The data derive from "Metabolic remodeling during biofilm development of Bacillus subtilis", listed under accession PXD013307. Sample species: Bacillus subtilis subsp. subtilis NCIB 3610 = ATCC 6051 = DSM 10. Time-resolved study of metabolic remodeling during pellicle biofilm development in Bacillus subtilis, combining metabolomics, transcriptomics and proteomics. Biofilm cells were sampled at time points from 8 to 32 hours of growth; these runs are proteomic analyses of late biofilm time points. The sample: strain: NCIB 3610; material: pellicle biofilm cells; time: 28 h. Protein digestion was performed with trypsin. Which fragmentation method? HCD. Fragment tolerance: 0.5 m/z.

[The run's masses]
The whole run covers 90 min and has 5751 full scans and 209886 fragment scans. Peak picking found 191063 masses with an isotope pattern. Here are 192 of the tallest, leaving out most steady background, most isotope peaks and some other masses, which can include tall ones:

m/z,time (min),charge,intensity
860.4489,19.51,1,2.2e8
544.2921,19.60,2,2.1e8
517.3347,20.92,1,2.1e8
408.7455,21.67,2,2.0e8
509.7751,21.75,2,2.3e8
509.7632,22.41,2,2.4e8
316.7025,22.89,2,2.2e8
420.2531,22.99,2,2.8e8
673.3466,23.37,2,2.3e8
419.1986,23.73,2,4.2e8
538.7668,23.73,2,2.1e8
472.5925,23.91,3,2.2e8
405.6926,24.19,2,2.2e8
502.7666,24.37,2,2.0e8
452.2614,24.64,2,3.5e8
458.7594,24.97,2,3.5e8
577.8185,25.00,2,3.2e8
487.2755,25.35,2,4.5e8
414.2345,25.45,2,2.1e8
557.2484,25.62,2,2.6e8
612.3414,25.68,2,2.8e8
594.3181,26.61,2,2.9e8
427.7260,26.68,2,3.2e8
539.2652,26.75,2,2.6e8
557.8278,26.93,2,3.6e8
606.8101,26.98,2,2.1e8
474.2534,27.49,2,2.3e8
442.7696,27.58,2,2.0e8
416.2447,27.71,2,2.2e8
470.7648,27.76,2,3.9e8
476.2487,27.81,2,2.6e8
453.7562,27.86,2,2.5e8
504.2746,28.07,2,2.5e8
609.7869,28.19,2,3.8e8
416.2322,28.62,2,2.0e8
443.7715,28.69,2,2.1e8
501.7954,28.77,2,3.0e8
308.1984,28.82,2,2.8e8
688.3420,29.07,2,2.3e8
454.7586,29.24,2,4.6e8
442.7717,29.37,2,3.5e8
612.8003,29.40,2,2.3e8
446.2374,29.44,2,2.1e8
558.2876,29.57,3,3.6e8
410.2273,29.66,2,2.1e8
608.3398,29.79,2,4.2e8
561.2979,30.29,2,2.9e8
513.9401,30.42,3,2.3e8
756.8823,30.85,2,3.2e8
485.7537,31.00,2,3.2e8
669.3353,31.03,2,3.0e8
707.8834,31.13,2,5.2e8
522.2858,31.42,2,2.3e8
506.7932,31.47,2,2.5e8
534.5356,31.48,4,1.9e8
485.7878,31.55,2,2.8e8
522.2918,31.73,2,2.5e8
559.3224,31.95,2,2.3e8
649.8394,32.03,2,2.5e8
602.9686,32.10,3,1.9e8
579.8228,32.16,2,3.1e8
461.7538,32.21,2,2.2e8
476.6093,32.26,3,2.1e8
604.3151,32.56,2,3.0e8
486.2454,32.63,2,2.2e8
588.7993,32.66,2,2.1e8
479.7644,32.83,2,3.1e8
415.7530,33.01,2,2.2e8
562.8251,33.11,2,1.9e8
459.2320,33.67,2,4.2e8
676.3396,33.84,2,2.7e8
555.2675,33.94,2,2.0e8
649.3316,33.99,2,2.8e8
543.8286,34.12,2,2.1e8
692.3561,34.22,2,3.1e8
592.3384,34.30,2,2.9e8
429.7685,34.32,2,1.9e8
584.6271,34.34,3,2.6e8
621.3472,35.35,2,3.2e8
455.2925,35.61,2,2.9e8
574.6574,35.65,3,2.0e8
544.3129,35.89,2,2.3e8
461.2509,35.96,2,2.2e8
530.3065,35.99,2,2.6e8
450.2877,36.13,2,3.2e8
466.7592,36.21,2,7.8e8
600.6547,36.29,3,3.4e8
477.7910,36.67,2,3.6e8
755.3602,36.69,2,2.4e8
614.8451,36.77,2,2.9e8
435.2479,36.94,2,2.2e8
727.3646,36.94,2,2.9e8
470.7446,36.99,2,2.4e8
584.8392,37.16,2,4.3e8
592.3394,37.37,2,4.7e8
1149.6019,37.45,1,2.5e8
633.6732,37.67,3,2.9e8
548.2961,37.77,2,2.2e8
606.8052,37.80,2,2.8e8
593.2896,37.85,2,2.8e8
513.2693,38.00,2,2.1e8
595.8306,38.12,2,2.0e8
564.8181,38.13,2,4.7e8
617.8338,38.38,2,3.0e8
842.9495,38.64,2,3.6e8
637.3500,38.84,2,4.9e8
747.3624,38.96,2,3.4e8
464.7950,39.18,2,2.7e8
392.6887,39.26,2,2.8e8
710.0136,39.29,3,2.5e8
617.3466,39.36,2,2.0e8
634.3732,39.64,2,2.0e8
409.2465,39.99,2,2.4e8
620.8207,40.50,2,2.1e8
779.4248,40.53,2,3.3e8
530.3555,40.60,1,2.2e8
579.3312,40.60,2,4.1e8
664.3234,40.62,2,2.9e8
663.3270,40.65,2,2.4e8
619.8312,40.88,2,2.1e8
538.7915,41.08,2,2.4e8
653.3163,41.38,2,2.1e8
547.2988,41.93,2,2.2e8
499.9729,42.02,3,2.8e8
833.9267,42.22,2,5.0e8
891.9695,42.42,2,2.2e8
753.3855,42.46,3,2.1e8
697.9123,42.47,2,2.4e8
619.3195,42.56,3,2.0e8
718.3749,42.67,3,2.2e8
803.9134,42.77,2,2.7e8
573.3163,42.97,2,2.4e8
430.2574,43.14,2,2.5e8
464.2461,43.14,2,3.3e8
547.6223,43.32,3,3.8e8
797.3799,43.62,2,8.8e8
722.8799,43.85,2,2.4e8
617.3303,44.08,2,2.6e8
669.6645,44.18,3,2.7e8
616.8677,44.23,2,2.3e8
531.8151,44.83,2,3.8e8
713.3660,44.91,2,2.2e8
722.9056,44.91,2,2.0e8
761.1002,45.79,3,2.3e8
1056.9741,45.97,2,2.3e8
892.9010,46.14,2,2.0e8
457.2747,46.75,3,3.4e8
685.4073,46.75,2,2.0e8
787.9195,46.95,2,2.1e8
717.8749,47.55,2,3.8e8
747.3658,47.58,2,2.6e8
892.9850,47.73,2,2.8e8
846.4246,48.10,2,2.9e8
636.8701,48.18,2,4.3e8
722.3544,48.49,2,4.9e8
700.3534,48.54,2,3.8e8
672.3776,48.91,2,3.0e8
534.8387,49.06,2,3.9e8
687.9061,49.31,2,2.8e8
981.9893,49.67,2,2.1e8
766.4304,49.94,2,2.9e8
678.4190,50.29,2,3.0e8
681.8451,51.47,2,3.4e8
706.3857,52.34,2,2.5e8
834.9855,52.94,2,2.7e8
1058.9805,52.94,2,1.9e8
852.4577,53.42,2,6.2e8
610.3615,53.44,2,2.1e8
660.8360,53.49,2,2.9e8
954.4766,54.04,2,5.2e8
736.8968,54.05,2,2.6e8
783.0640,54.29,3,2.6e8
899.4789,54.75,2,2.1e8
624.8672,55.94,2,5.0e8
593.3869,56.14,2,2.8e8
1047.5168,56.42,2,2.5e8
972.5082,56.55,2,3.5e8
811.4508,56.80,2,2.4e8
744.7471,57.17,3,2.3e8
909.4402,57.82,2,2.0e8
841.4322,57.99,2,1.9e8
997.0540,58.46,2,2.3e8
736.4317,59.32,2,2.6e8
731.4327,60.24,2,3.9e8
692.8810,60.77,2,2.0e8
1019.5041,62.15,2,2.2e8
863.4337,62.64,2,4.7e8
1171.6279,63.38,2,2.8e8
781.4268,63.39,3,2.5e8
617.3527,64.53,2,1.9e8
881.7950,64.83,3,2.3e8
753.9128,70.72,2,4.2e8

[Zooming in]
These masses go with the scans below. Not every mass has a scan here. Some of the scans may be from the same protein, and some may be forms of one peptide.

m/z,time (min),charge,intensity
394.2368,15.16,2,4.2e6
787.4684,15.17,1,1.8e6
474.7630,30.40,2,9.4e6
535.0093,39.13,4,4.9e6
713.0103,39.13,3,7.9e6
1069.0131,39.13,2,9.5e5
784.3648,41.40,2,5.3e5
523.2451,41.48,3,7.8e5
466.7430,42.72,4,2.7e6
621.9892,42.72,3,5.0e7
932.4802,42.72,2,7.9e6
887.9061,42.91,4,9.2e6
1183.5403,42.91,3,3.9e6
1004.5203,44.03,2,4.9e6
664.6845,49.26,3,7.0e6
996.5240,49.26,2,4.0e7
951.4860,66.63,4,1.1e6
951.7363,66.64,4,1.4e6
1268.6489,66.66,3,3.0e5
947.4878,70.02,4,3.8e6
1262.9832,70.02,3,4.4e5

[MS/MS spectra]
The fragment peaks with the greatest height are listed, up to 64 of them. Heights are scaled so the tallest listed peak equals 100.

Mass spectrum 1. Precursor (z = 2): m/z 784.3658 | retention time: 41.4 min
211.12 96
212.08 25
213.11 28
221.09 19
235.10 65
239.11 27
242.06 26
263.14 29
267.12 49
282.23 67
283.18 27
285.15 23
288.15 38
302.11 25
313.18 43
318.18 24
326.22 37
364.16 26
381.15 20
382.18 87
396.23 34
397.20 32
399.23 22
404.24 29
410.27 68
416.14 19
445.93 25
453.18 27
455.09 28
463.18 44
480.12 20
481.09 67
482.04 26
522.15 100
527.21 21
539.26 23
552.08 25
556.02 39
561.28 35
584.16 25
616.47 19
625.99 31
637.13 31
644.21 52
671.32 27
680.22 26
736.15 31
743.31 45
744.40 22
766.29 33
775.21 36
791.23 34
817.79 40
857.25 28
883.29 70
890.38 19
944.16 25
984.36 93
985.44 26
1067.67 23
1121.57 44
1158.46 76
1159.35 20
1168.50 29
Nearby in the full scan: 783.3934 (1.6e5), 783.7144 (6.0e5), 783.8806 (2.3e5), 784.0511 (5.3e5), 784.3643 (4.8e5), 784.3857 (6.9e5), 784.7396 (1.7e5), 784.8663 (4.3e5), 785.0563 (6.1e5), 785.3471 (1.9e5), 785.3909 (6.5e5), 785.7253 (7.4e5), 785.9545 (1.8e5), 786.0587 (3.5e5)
Best candidate: FGIEHTFVDMTDR (almost certain, 99%)
Source protein: Cystathionine beta-lyase MetC (metC, O31632)
Marked peaks:
* 318.18 = b3
* 522.15 = y4
* 561.28 = y9++
* 584.16 = b5
* 625.99 = y10++
* 637.13 = y5
* 736.15 = y6
* 775.21 = parent-H2O++
* 883.29 = y7
* 984.36 = y8
* 985.44 = y8 isotope
* 1121.57 = y9

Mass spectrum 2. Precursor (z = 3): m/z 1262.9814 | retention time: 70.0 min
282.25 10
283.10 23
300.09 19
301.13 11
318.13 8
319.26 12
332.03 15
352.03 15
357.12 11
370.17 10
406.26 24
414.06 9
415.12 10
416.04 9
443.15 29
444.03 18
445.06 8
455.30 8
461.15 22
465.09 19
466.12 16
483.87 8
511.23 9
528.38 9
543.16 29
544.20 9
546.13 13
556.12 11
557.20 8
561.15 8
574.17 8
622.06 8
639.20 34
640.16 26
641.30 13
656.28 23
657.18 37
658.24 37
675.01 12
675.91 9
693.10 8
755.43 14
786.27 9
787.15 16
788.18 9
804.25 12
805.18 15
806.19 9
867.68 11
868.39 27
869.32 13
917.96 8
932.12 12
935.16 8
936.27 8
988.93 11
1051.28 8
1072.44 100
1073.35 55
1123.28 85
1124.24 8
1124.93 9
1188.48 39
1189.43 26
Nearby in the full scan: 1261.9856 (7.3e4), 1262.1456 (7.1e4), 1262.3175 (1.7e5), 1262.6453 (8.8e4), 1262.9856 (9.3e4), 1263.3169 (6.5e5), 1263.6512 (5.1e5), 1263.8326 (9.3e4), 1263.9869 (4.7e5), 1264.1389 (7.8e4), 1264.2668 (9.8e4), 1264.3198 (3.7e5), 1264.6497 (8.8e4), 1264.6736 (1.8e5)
Best candidate: ENGC[+57.0215]LTFLDNTFMTPALQRPLDLGVDIVLHSATK (highly likely, 90%)
Source protein: Cystathionine beta-lyase MetC (metC, O31632)
Marked peaks:
* 283.10 = b3-H2O
* 319.26 = y3
* 406.26 = y4
* 443.15 = b4-H2O
* 461.15 = b4
* 543.16 = y5
* 544.20 = y5 isotope
* 556.12 = b5-H2O
* 574.17 = b5
* 656.28 = y6
* 657.18 = b6-H2O
* 755.43 = y7
* 804.25 = b7-H2O
* 867.68 = y16++
* 868.39 = y8
* 869.32 = y8 isotope
* 1072.44 = y20++
* 1188.48 = y22++

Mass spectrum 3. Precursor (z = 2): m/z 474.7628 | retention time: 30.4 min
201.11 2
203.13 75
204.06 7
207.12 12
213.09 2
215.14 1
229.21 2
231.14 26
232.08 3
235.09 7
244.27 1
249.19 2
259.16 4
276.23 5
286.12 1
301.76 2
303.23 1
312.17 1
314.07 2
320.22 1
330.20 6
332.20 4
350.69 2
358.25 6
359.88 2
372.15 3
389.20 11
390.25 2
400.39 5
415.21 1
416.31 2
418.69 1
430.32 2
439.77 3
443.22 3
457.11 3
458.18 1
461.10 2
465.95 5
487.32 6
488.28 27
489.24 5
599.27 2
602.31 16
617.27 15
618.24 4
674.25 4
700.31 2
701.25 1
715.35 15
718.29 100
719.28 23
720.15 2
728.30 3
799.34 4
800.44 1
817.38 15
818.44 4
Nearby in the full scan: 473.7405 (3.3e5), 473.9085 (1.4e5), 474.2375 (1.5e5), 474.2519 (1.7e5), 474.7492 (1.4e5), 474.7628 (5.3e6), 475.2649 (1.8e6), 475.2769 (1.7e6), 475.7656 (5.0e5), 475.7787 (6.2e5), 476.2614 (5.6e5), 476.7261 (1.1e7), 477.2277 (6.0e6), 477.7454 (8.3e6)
Best candidate: MVTEVLTR (almost certain, 99%)
Source protein: Cystathionine beta-lyase MetC (metC, O31632)
Marked peaks:
* 203.13 = a2
* 231.14 = b2
* 259.16 = y2-NH3
* 276.23 = y2
* 314.07 = b3-H2O
* 332.20 = b3
* 372.15 = y3-NH3
* 389.20 = y3
* 390.25 = y3 isotope
* 443.22 = b4-H2O
* 488.28 = y4
* 489.24 = y4 isotope
* 599.27 = y5-H2O
* 617.27 = y5
* 618.24 = y5 isotope
* 700.31 = y6-H2O
* 718.29 = y6
* 719.28 = y6 isotope
* 799.34 = y7-H2O
* 817.38 = y7
* 818.44 = y7 isotope

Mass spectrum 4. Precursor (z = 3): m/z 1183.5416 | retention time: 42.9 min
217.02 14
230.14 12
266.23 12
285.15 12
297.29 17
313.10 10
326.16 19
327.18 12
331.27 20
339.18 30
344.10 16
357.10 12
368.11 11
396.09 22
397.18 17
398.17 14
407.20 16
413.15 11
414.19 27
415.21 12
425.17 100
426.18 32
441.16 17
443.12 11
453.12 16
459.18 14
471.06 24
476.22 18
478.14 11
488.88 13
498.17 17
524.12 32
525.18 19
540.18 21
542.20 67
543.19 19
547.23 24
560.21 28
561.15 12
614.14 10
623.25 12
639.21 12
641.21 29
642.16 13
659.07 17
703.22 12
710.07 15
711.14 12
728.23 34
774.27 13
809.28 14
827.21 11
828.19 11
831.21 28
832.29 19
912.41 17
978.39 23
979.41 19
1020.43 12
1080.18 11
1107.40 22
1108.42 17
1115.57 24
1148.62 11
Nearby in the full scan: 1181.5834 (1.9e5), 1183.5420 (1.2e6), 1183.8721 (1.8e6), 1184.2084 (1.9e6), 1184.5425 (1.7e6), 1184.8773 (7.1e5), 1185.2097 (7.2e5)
Best candidate: TDGGTGAVSVPIQHASTFHQSSFEEFGAYDYSR (highly likely, 90%)
Source protein: Cystathionine beta-lyase MetC (metC, O31632)
Marked peaks:
* 217.02 = b2
* 313.10 = b4-H2O
* 407.20 = y3-H2O
* 425.17 = y3
* 426.18 = y3 isotope
* 540.18 = y4
* 542.20 = b7-H2O
* 543.19 = b7-H2O isotope
* 560.21 = b7
* 561.15 = b7 isotope
* 641.21 = b8-H2O
* 642.16 = b8-H2O isotope
* 703.22 = y5
* 728.23 = b9-H2O
* 774.27 = y6
* 831.21 = y7
* 832.29 = y7 isotope
* 978.39 = y8
* 1107.40 = y9
* 1108.42 = y9 isotope

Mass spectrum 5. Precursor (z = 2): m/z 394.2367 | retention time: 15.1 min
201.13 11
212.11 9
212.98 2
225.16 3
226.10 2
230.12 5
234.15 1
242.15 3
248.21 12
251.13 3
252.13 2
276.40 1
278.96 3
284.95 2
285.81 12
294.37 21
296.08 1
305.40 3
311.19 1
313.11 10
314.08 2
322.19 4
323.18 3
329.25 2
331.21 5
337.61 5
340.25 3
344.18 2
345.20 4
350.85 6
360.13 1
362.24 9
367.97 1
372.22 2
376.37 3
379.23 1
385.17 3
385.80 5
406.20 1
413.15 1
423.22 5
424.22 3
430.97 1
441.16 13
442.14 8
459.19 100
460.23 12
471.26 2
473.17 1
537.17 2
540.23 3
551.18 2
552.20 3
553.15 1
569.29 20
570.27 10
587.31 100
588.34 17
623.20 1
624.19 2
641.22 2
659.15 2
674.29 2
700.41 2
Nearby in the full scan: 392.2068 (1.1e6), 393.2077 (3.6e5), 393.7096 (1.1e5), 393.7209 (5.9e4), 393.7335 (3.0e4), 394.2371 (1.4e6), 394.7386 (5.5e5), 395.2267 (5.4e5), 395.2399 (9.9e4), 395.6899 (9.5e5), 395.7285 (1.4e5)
Best candidate: SIKPNTK (highly likely, 95%)
Source protein: Cystathionine beta-lyase MetC (metC, O31632)
Marked peaks:
* 201.13 = b2
* 248.21 = y2
* 294.37 = y5++
* 344.18 = y3-H2O
* 345.20 = y3-NH3
* 350.85 = y6++
* 362.24 = y3
* 441.16 = y4-H2O
* 459.19 = y4
* 460.23 = y4 isotope
* 540.23 = b5
* 569.29 = y5-H2O
* 570.27 = y5-H2O isotope
* 587.31 = y5
* 588.34 = y5 isotope
* 700.41 = y6

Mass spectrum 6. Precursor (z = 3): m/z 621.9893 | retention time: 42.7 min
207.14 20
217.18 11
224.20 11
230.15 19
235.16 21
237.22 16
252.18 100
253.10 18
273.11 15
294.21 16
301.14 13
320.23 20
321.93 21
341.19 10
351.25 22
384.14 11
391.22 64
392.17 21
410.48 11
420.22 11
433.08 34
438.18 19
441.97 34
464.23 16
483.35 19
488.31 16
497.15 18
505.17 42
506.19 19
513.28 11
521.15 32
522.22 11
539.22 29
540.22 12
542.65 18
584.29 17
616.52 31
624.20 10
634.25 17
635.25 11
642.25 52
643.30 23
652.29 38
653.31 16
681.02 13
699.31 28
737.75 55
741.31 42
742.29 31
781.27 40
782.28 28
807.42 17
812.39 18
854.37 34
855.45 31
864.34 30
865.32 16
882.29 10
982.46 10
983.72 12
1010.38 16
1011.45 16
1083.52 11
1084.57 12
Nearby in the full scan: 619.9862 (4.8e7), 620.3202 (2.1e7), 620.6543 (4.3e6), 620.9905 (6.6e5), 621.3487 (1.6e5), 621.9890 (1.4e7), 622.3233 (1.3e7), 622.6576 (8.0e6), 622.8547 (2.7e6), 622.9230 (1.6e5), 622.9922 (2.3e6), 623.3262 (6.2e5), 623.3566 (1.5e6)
Best candidate: HNWTLETQLVHNPFK (almost certain, 99%)
Source protein: Cystathionine beta-lyase MetC (metC, O31632)
Marked peaks:
* 252.18 = b2
* 294.21 = y2
* 391.22 = y3
* 392.17 = y3 isotope
* 438.18 = b3
* 441.97 = b7++
* 505.17 = y4
* 506.19 = y4 isotope
* 521.15 = b4-H2O
* 522.22 = b4-H2O isotope
* 539.22 = b4
* 540.22 = b4 isotope
* 624.20 = y5-H2O or a5
* 634.25 = b5-H2O
* 642.25 = y5
* 643.30 = y5 isotope
* 652.29 = b5
* 653.31 = b5 isotope
* 737.75 = b12++
* 741.31 = y6
* 781.27 = b6
* 854.37 = y7
* 864.34 = b7-H2O or y14++
* 882.29 = b7
* 982.46 = y8
* 1010.38 = b8
* 1083.52 = y9

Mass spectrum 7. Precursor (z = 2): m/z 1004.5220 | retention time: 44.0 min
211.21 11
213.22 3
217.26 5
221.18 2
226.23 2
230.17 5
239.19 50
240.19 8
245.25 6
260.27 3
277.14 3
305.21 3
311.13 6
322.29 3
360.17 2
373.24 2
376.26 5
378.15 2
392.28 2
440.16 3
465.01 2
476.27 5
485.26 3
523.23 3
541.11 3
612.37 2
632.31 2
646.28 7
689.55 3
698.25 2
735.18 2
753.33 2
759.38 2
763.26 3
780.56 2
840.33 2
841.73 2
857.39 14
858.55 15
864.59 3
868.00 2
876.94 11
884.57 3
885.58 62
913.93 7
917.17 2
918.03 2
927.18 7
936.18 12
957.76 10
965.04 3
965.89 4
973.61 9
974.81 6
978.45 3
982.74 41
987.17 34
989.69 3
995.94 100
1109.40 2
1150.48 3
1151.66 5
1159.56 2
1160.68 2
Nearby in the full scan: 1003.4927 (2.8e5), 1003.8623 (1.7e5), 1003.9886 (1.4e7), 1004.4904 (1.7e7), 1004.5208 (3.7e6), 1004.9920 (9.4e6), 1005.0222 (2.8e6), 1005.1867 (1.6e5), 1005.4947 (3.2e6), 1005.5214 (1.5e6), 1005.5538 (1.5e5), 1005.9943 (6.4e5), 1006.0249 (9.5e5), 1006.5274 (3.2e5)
Best candidate: VIYM[+15.9949]ETPSNPTLGITDIK (almost certain, 98%)
Source protein: Cystathionine beta-lyase MetC (metC, O31632)
Marked peaks:
* 213.22 = b2
* 260.27 = y2
* 376.26 = b3
* 476.27 = y4
* 523.23 = b4
* 646.28 = y6
* 753.33 = b6
* 759.38 = y7
* 957.76 = y9
* 995.94 = parent-H2O++

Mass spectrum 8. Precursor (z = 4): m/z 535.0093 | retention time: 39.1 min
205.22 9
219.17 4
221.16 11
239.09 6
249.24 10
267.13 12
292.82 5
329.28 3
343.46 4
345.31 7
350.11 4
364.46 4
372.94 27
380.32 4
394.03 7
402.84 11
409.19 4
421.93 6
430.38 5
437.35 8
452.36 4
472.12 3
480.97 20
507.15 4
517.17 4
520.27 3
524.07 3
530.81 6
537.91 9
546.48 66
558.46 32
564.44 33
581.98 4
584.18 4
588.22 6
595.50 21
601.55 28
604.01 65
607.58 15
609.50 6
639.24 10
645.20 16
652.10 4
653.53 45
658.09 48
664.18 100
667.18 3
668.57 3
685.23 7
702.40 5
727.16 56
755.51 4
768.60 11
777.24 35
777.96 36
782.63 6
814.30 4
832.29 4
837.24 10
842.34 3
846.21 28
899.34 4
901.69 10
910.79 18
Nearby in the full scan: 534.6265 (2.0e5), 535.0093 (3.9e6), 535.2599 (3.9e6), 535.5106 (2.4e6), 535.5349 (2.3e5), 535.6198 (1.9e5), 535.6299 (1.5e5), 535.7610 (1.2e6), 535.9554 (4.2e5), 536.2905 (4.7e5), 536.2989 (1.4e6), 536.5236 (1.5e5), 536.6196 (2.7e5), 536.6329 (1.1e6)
Relative to scan 1, this peptide measures about 569.29 Da heavier. Recurring here: that scan's b5. Moved by the same mass, divided by the ion's charge: that scan's y9++ to 846.21 (y14++ here), y10++ to 910.79 (y15++ here).
Best candidate: FGIEHTFVDMTDRNEVAR (almost certain, 99%)
Source protein: Cystathionine beta-lyase MetC (metC, O31632)
Marked peaks:
* 205.22 = b2
* 345.31 = y3
* 372.94 = y6++
* 480.97 = y8++
* 546.48 = y9++
* 564.44 = y14+++
* 584.18 = b5
* 588.22 = y5
* 604.01 = y10++
* 607.58 = y15+++
* 645.20 = y16+++
* 653.53 = y11++
* 664.18 = y17+++
* 685.23 = b6
* 727.16 = y12++
* 768.60 = y13-H2O++
* 777.24 = y13++
* 846.21 = y14++
* 910.79 = y15++

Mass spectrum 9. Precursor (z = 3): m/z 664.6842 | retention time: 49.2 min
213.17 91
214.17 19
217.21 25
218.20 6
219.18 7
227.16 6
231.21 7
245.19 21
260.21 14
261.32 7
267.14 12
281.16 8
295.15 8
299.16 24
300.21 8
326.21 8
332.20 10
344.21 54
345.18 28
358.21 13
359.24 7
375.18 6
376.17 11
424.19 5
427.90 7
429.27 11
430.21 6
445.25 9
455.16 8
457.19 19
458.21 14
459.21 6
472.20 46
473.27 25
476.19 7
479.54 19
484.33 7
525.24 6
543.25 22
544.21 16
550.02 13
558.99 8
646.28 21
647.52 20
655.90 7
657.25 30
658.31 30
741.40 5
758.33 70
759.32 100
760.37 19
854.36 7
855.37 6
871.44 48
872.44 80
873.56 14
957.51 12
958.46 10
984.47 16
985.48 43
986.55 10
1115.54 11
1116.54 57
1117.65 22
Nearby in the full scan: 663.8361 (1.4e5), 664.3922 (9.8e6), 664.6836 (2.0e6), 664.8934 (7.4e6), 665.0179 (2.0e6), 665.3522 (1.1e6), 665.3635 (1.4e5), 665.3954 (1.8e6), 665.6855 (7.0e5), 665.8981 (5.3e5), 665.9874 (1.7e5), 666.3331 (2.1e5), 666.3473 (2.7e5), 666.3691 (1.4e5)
Against scan 7, this peptide measures about 16.00 Da lighter. The peaks in common include that scan's b2, b3, y2, y4, y6, y7 and y9.
Best candidate: VIYMETPSNPTLGITDIK (almost certain, 99%)
Source protein: Cystathionine beta-lyase MetC (metC, O31632)
Marked peaks:
* 213.17 = b2
* 260.21 = y2
* 295.15 = y5++
* 358.21 = b3-H2O or y3-NH3
* 375.18 = y3
* 376.17 = b3
* 476.19 = y4
* 479.54 = y9++
* 646.28 = y6
* 741.40 = y7-H2O
* 759.32 = y7
* 760.37 = y7 isotope
* 957.51 = y9

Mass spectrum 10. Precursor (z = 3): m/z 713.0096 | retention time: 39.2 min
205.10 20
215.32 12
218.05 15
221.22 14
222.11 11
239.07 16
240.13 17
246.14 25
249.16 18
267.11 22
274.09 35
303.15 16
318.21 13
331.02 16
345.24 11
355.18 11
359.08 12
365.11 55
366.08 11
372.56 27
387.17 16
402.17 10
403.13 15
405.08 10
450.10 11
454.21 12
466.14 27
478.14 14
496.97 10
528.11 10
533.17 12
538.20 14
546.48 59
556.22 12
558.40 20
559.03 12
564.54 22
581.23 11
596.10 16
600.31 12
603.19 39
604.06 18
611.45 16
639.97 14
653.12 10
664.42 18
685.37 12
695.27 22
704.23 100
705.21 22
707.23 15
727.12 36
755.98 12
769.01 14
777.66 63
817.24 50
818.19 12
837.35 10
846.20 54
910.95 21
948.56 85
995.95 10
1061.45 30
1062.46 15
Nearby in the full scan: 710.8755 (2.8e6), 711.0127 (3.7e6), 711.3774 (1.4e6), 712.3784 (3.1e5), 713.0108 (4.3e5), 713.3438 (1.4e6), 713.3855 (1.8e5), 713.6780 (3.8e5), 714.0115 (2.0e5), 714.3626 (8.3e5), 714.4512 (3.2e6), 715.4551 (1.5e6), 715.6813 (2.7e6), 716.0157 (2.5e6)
Same neutral mass as scan 8, in a different charge state and at about the same time. The peaks in common include that scan's b2, b6, y3, y9++, y12++, y13++, y14++ and y14+++.
Best candidate: FGIEHTFVDMTDRNEVAR (almost certain, 99%)
Source protein: Cystathionine beta-lyase MetC (metC, O31632)
Marked peaks:
* 205.10 = b2
* 246.14 = y2
* 318.21 = b3
* 345.24 = y3
* 403.13 = y10+++
* 546.48 = y9++
* 564.54 = y14+++
* 639.97 = b11++
* 685.37 = b6
* 707.23 = parent-H2O+++
* 727.12 = y12++
* 777.66 = y13++
* 846.20 = y14++

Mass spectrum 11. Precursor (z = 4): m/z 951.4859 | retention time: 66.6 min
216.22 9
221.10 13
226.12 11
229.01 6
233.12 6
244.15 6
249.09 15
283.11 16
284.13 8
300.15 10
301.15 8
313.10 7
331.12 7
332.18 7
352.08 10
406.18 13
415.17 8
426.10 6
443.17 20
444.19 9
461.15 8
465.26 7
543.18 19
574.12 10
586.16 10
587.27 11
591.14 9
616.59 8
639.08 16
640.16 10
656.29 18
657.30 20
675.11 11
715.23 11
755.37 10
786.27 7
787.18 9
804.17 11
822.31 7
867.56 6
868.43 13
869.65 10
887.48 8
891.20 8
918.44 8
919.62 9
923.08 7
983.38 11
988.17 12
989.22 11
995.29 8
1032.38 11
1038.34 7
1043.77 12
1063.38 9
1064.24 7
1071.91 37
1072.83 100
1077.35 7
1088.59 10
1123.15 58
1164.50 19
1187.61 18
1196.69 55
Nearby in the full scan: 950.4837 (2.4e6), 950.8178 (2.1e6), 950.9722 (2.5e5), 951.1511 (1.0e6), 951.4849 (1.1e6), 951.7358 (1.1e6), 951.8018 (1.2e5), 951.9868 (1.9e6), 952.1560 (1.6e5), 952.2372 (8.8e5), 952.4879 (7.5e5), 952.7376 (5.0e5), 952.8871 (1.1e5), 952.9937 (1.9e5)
Relative to scan 2, the neutral mass is about 15.99 Da heavier. The peaks in common include scan 2's b4, b5, y4, y5, y6, y7, y8 and y16++.
Best candidate: ENGC[+57.0215]LTFLDNTFM[+15.9949]TPALQRPLDLGVDIVLHSATK (almost certain, 99%)
Source protein: Cystathionine beta-lyase MetC (metC, O31632)
Marked peaks:
* 244.15 = b2
* 283.11 = b3-H2O
* 406.18 = y4
* 461.15 = b4
* 543.18 = y5
* 574.12 = b5
* 656.29 = y6
* 675.11 = b6
* 715.23 = y20+++
* 755.37 = y7
* 804.17 = b7-H2O
* 822.31 = b7
* 867.56 = y16++
* 868.43 = y8
* 918.44 = y25+++ or b8-NH3
* 983.38 = y9
* 988.17 = y18++
* 1032.38 = b9-H2O
* 1043.77 = y28+++
* 1071.91 = y20++
* 1077.35 = y29+++
* 1164.50 = b10

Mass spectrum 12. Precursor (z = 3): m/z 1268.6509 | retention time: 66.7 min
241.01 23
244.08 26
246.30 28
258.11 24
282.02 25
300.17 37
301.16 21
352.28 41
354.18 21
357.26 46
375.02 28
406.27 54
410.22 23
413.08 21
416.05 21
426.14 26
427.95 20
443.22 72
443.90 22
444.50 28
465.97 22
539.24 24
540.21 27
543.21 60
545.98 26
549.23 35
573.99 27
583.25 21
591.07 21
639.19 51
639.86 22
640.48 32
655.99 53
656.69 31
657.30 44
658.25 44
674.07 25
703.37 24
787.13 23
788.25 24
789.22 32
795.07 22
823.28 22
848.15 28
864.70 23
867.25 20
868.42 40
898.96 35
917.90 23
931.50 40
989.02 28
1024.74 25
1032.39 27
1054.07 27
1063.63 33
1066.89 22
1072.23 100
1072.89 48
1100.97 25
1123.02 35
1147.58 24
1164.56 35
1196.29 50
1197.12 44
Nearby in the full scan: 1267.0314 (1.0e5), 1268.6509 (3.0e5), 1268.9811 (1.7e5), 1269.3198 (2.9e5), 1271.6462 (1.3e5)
Best candidate: ENGC[+57.0215]LTFLDNTFM[+15.9949]TPALQRPLDLGVDIVLHSATK isolated at M+1 (highly likely, 85%)
Source protein: Cystathionine beta-lyase MetC (metC, O31632)
Marked peaks:
* 244.08 = b2
* 406.27 = y4
* 543.21 = y5
* 868.42 = y8
* 931.50 = y17++
* 1032.39 = b9-H2O
* 1072.23 = y20++
* 1123.02 = y21++
* 1164.56 = b10
* 1196.29 = y22++

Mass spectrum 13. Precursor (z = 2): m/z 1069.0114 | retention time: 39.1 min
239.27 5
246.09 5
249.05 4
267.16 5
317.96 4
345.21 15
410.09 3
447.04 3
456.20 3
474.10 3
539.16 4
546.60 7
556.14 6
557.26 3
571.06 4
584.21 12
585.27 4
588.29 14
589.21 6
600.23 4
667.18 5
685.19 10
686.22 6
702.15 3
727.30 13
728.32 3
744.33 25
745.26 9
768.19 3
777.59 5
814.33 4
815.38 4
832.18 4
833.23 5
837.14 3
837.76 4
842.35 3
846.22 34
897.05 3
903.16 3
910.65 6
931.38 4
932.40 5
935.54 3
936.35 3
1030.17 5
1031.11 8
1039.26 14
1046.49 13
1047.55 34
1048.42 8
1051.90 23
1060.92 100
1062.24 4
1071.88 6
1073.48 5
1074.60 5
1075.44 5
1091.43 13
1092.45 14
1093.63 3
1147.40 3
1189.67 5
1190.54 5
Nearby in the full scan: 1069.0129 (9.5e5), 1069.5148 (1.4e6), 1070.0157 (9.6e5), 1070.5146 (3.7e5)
Same neutral mass as scan 8, at another charge and at about the same time. Recurring here: that scan's b5, b6, y3, y5 and y14++.
Best candidate: FGIEHTFVDMTDRNEVAR (almost certain, 99%)
Source protein: Cystathionine beta-lyase MetC (metC, O31632)
Marked peaks:
* 246.09 = y2
* 345.21 = y3
* 456.20 = y4-H2O
* 474.10 = y4
* 556.14 = a5
* 584.21 = b5
* 585.27 = b5 isotope
* 588.29 = y5
* 589.21 = y5 isotope
* 667.18 = b6-H2O
* 685.19 = b6
* 686.22 = b6 isotope
* 727.30 = y6-NH3 or y12++
* 744.33 = y6
* 745.26 = y6 isotope
* 814.33 = b7-H2O
* 842.35 = y7-NH3
* 846.22 = y14++
* 931.38 = b8
* 1046.49 = b9
* 1060.92 = parent-NH3++
* 1073.48 = y9-H2O
* 1091.43 = y9

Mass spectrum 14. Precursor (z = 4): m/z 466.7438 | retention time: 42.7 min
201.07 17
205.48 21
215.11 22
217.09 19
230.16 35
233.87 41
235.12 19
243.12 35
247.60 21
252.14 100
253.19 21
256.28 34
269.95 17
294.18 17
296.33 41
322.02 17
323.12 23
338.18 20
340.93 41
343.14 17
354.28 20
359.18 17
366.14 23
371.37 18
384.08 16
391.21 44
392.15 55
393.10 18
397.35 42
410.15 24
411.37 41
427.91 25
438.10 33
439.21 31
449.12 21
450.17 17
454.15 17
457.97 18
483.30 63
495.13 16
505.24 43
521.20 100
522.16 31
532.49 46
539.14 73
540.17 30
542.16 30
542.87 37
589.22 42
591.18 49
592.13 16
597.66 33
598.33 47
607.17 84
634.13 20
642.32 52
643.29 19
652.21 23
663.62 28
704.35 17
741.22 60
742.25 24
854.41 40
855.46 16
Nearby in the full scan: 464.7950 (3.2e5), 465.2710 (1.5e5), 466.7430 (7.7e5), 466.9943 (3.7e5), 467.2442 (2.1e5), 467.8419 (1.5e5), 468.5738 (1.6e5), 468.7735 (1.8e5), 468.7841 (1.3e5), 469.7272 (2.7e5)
Same neutral mass as scan 6, in a different charge state and at about the same time. Recurring here: scan 6's b3, b4, b5, y2, y3, y4, y5 and y7.
Best candidate: HNWTLETQLVHNPFK (almost certain, 99%)
Source protein: Cystathionine beta-lyase MetC (metC, O31632)
Marked peaks:
* 252.14 = b2
* 294.18 = y2
* 371.37 = y6++
* 391.21 = y3
* 410.15 = a3
* 427.91 = y7++
* 438.10 = b3
* 505.24 = y4
* 521.20 = b4-H2O
* 522.16 = b4-H2O isotope
* 539.14 = b4
* 540.17 = b4 isotope
* 542.16 = y9++
* 607.17 = y10++
* 642.32 = y5
* 643.29 = y5 isotope
* 652.21 = b5
* 663.62 = y11++
* 854.41 = y7
* 855.46 = y7 isotope

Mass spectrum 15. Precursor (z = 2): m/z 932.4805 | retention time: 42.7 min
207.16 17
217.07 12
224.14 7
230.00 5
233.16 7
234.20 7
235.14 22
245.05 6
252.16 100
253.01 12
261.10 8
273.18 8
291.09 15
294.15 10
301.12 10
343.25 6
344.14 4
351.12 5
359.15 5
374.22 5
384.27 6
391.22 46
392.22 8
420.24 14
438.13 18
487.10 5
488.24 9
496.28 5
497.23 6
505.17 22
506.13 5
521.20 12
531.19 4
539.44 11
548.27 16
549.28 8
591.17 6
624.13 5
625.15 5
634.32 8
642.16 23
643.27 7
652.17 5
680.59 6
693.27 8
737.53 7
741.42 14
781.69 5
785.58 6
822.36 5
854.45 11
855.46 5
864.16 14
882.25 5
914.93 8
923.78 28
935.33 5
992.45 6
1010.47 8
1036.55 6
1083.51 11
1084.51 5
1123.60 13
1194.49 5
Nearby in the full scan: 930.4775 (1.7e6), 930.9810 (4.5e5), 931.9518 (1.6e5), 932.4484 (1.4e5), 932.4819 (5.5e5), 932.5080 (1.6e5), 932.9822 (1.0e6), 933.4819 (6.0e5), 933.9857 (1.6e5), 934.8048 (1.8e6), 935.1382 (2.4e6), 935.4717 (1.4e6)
Same neutral mass as scan 14, in a different charge state and at about the same time. Shared peaks include that scan's b3, b4, b5, y2, y3, y4, y5 and y7.
Best candidate: HNWTLETQLVHNPFK (almost certain, 99%)
Source protein: Cystathionine beta-lyase MetC (metC, O31632)
Marked peaks:
* 224.14 = a2
* 234.20 = b2-H2O
* 235.14 = b2-NH3
* 252.16 = b2
* 294.15 = y2
* 374.22 = y3-NH3
* 391.22 = y3
* 392.22 = y3 isotope
* 420.24 = b3-H2O
* 438.13 = b3
* 488.24 = y4-NH3
* 505.17 = y4
* 506.13 = y4 isotope
* 521.20 = b4-H2O
* 539.44 = b4
* 634.32 = b5-H2O
* 642.16 = y5
* 643.27 = y5 isotope
* 652.17 = b5
* 741.42 = y6
* 854.45 = y7
* 855.46 = y7 isotope
* 864.16 = y14++
* 882.25 = b7
* 923.78 = parent-H2O++
* 992.45 = b8-H2O
* 1010.47 = b8
* 1083.51 = y9
* 1084.51 = y9 isotope
* 1123.60 = b9

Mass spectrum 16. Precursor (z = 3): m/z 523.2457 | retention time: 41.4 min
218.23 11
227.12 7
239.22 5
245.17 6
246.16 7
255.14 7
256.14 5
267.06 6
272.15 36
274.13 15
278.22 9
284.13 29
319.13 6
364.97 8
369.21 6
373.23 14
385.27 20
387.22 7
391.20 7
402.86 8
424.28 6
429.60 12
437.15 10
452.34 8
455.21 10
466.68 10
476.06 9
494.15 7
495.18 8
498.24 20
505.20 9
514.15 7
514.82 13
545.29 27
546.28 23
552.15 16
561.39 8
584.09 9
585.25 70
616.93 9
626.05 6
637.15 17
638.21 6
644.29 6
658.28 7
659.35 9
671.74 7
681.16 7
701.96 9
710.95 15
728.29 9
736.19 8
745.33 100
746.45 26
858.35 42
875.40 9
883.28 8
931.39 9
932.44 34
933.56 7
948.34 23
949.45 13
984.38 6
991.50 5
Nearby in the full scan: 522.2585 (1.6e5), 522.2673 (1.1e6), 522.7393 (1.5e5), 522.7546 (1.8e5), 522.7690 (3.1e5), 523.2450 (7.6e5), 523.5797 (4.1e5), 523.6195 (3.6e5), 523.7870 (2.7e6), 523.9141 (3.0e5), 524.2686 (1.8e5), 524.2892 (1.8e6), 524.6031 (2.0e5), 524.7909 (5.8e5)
Same neutral mass as scan 1, at another charge and at about the same time. Recurring here: scan 1's b5, y5, y6, y7, y8, y9++ and y10++.
Best candidate: FGIEHTFVDMTDR (almost certain, 99%)
Source protein: Cystathionine beta-lyase MetC (metC, O31632)
Marked peaks:
* 272.15 = y2-H2O
* 319.13 = y5++
* 373.23 = y3-H2O
* 391.20 = y3
* 466.68 = b8++
* 505.20 = y4-NH3
* 514.82 = b9-H2O++
* 561.39 = y9++
* 584.09 = b5
* 616.93 = y10-H2O++
* 626.05 = y10++
* 637.15 = y5
* 638.21 = y5 isotope
* 701.96 = y12-H2O++
* 710.95 = y12++
* 736.19 = y6
* 883.28 = y7
* 931.39 = b8
* 984.38 = y8

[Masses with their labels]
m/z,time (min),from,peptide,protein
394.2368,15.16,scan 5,SIKPNTK,metC
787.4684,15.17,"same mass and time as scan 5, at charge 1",SIKPNTK,metC
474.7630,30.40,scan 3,MVTEVLTR,metC
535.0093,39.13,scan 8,FGIEHTFVDMTDRNEVAR,metC
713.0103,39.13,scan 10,FGIEHTFVDMTDRNEVAR,metC
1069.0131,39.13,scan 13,FGIEHTFVDMTDRNEVAR,metC
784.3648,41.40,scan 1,FGIEHTFVDMTDR,metC
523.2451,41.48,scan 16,FGIEHTFVDMTDR,metC
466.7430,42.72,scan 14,HNWTLETQLVHNPFK,metC
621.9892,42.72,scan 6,HNWTLETQLVHNPFK,metC
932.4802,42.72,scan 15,HNWTLETQLVHNPFK,metC
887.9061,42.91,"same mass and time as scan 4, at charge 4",TDGGTGAVSVPIQHASTFHQSSFEEFGAYDYSR,metC
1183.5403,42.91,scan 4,TDGGTGAVSVPIQHASTFHQSSFEEFGAYDYSR,metC
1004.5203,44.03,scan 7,VIYM[+15.9949]ETPSNPTLGITDIK,metC
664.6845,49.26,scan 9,VIYMETPSNPTLGITDIK,metC
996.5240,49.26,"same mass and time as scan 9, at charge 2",VIYMETPSNPTLGITDIK,metC
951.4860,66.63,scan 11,ENGC[+57.0215]LTFLDNTFM[+15.9949]TPALQRPLDLGVDIVLHSATK,metC
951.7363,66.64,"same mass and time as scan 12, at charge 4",ENGC[+57.0215]LTFLDNTFM[+15.9949]TPALQRPLDLGVDIVLHSATK isolated at M+1,metC
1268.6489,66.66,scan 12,ENGC[+57.0215]LTFLDNTFM[+15.9949]TPALQRPLDLGVDIVLHSATK isolated at M+1,metC
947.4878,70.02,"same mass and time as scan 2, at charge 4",ENGC[+57.0215]LTFLDNTFMTPALQRPLDLGVDIVLHSATK,metC
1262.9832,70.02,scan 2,ENGC[+57.0215]LTFLDNTFMTPALQRPLDLGVDIVLHSATK,metC

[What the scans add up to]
- Scans 1, 2, 3, 4, 5, 6, 7, 8, 9, 10, 11, 12, 13, 14, 15 and 16: 8 peptides of Cystathionine beta-lyase MetC (metC, O31632). These scans cover residues 4-51, 109-159 and 167-200 of its 390 residues.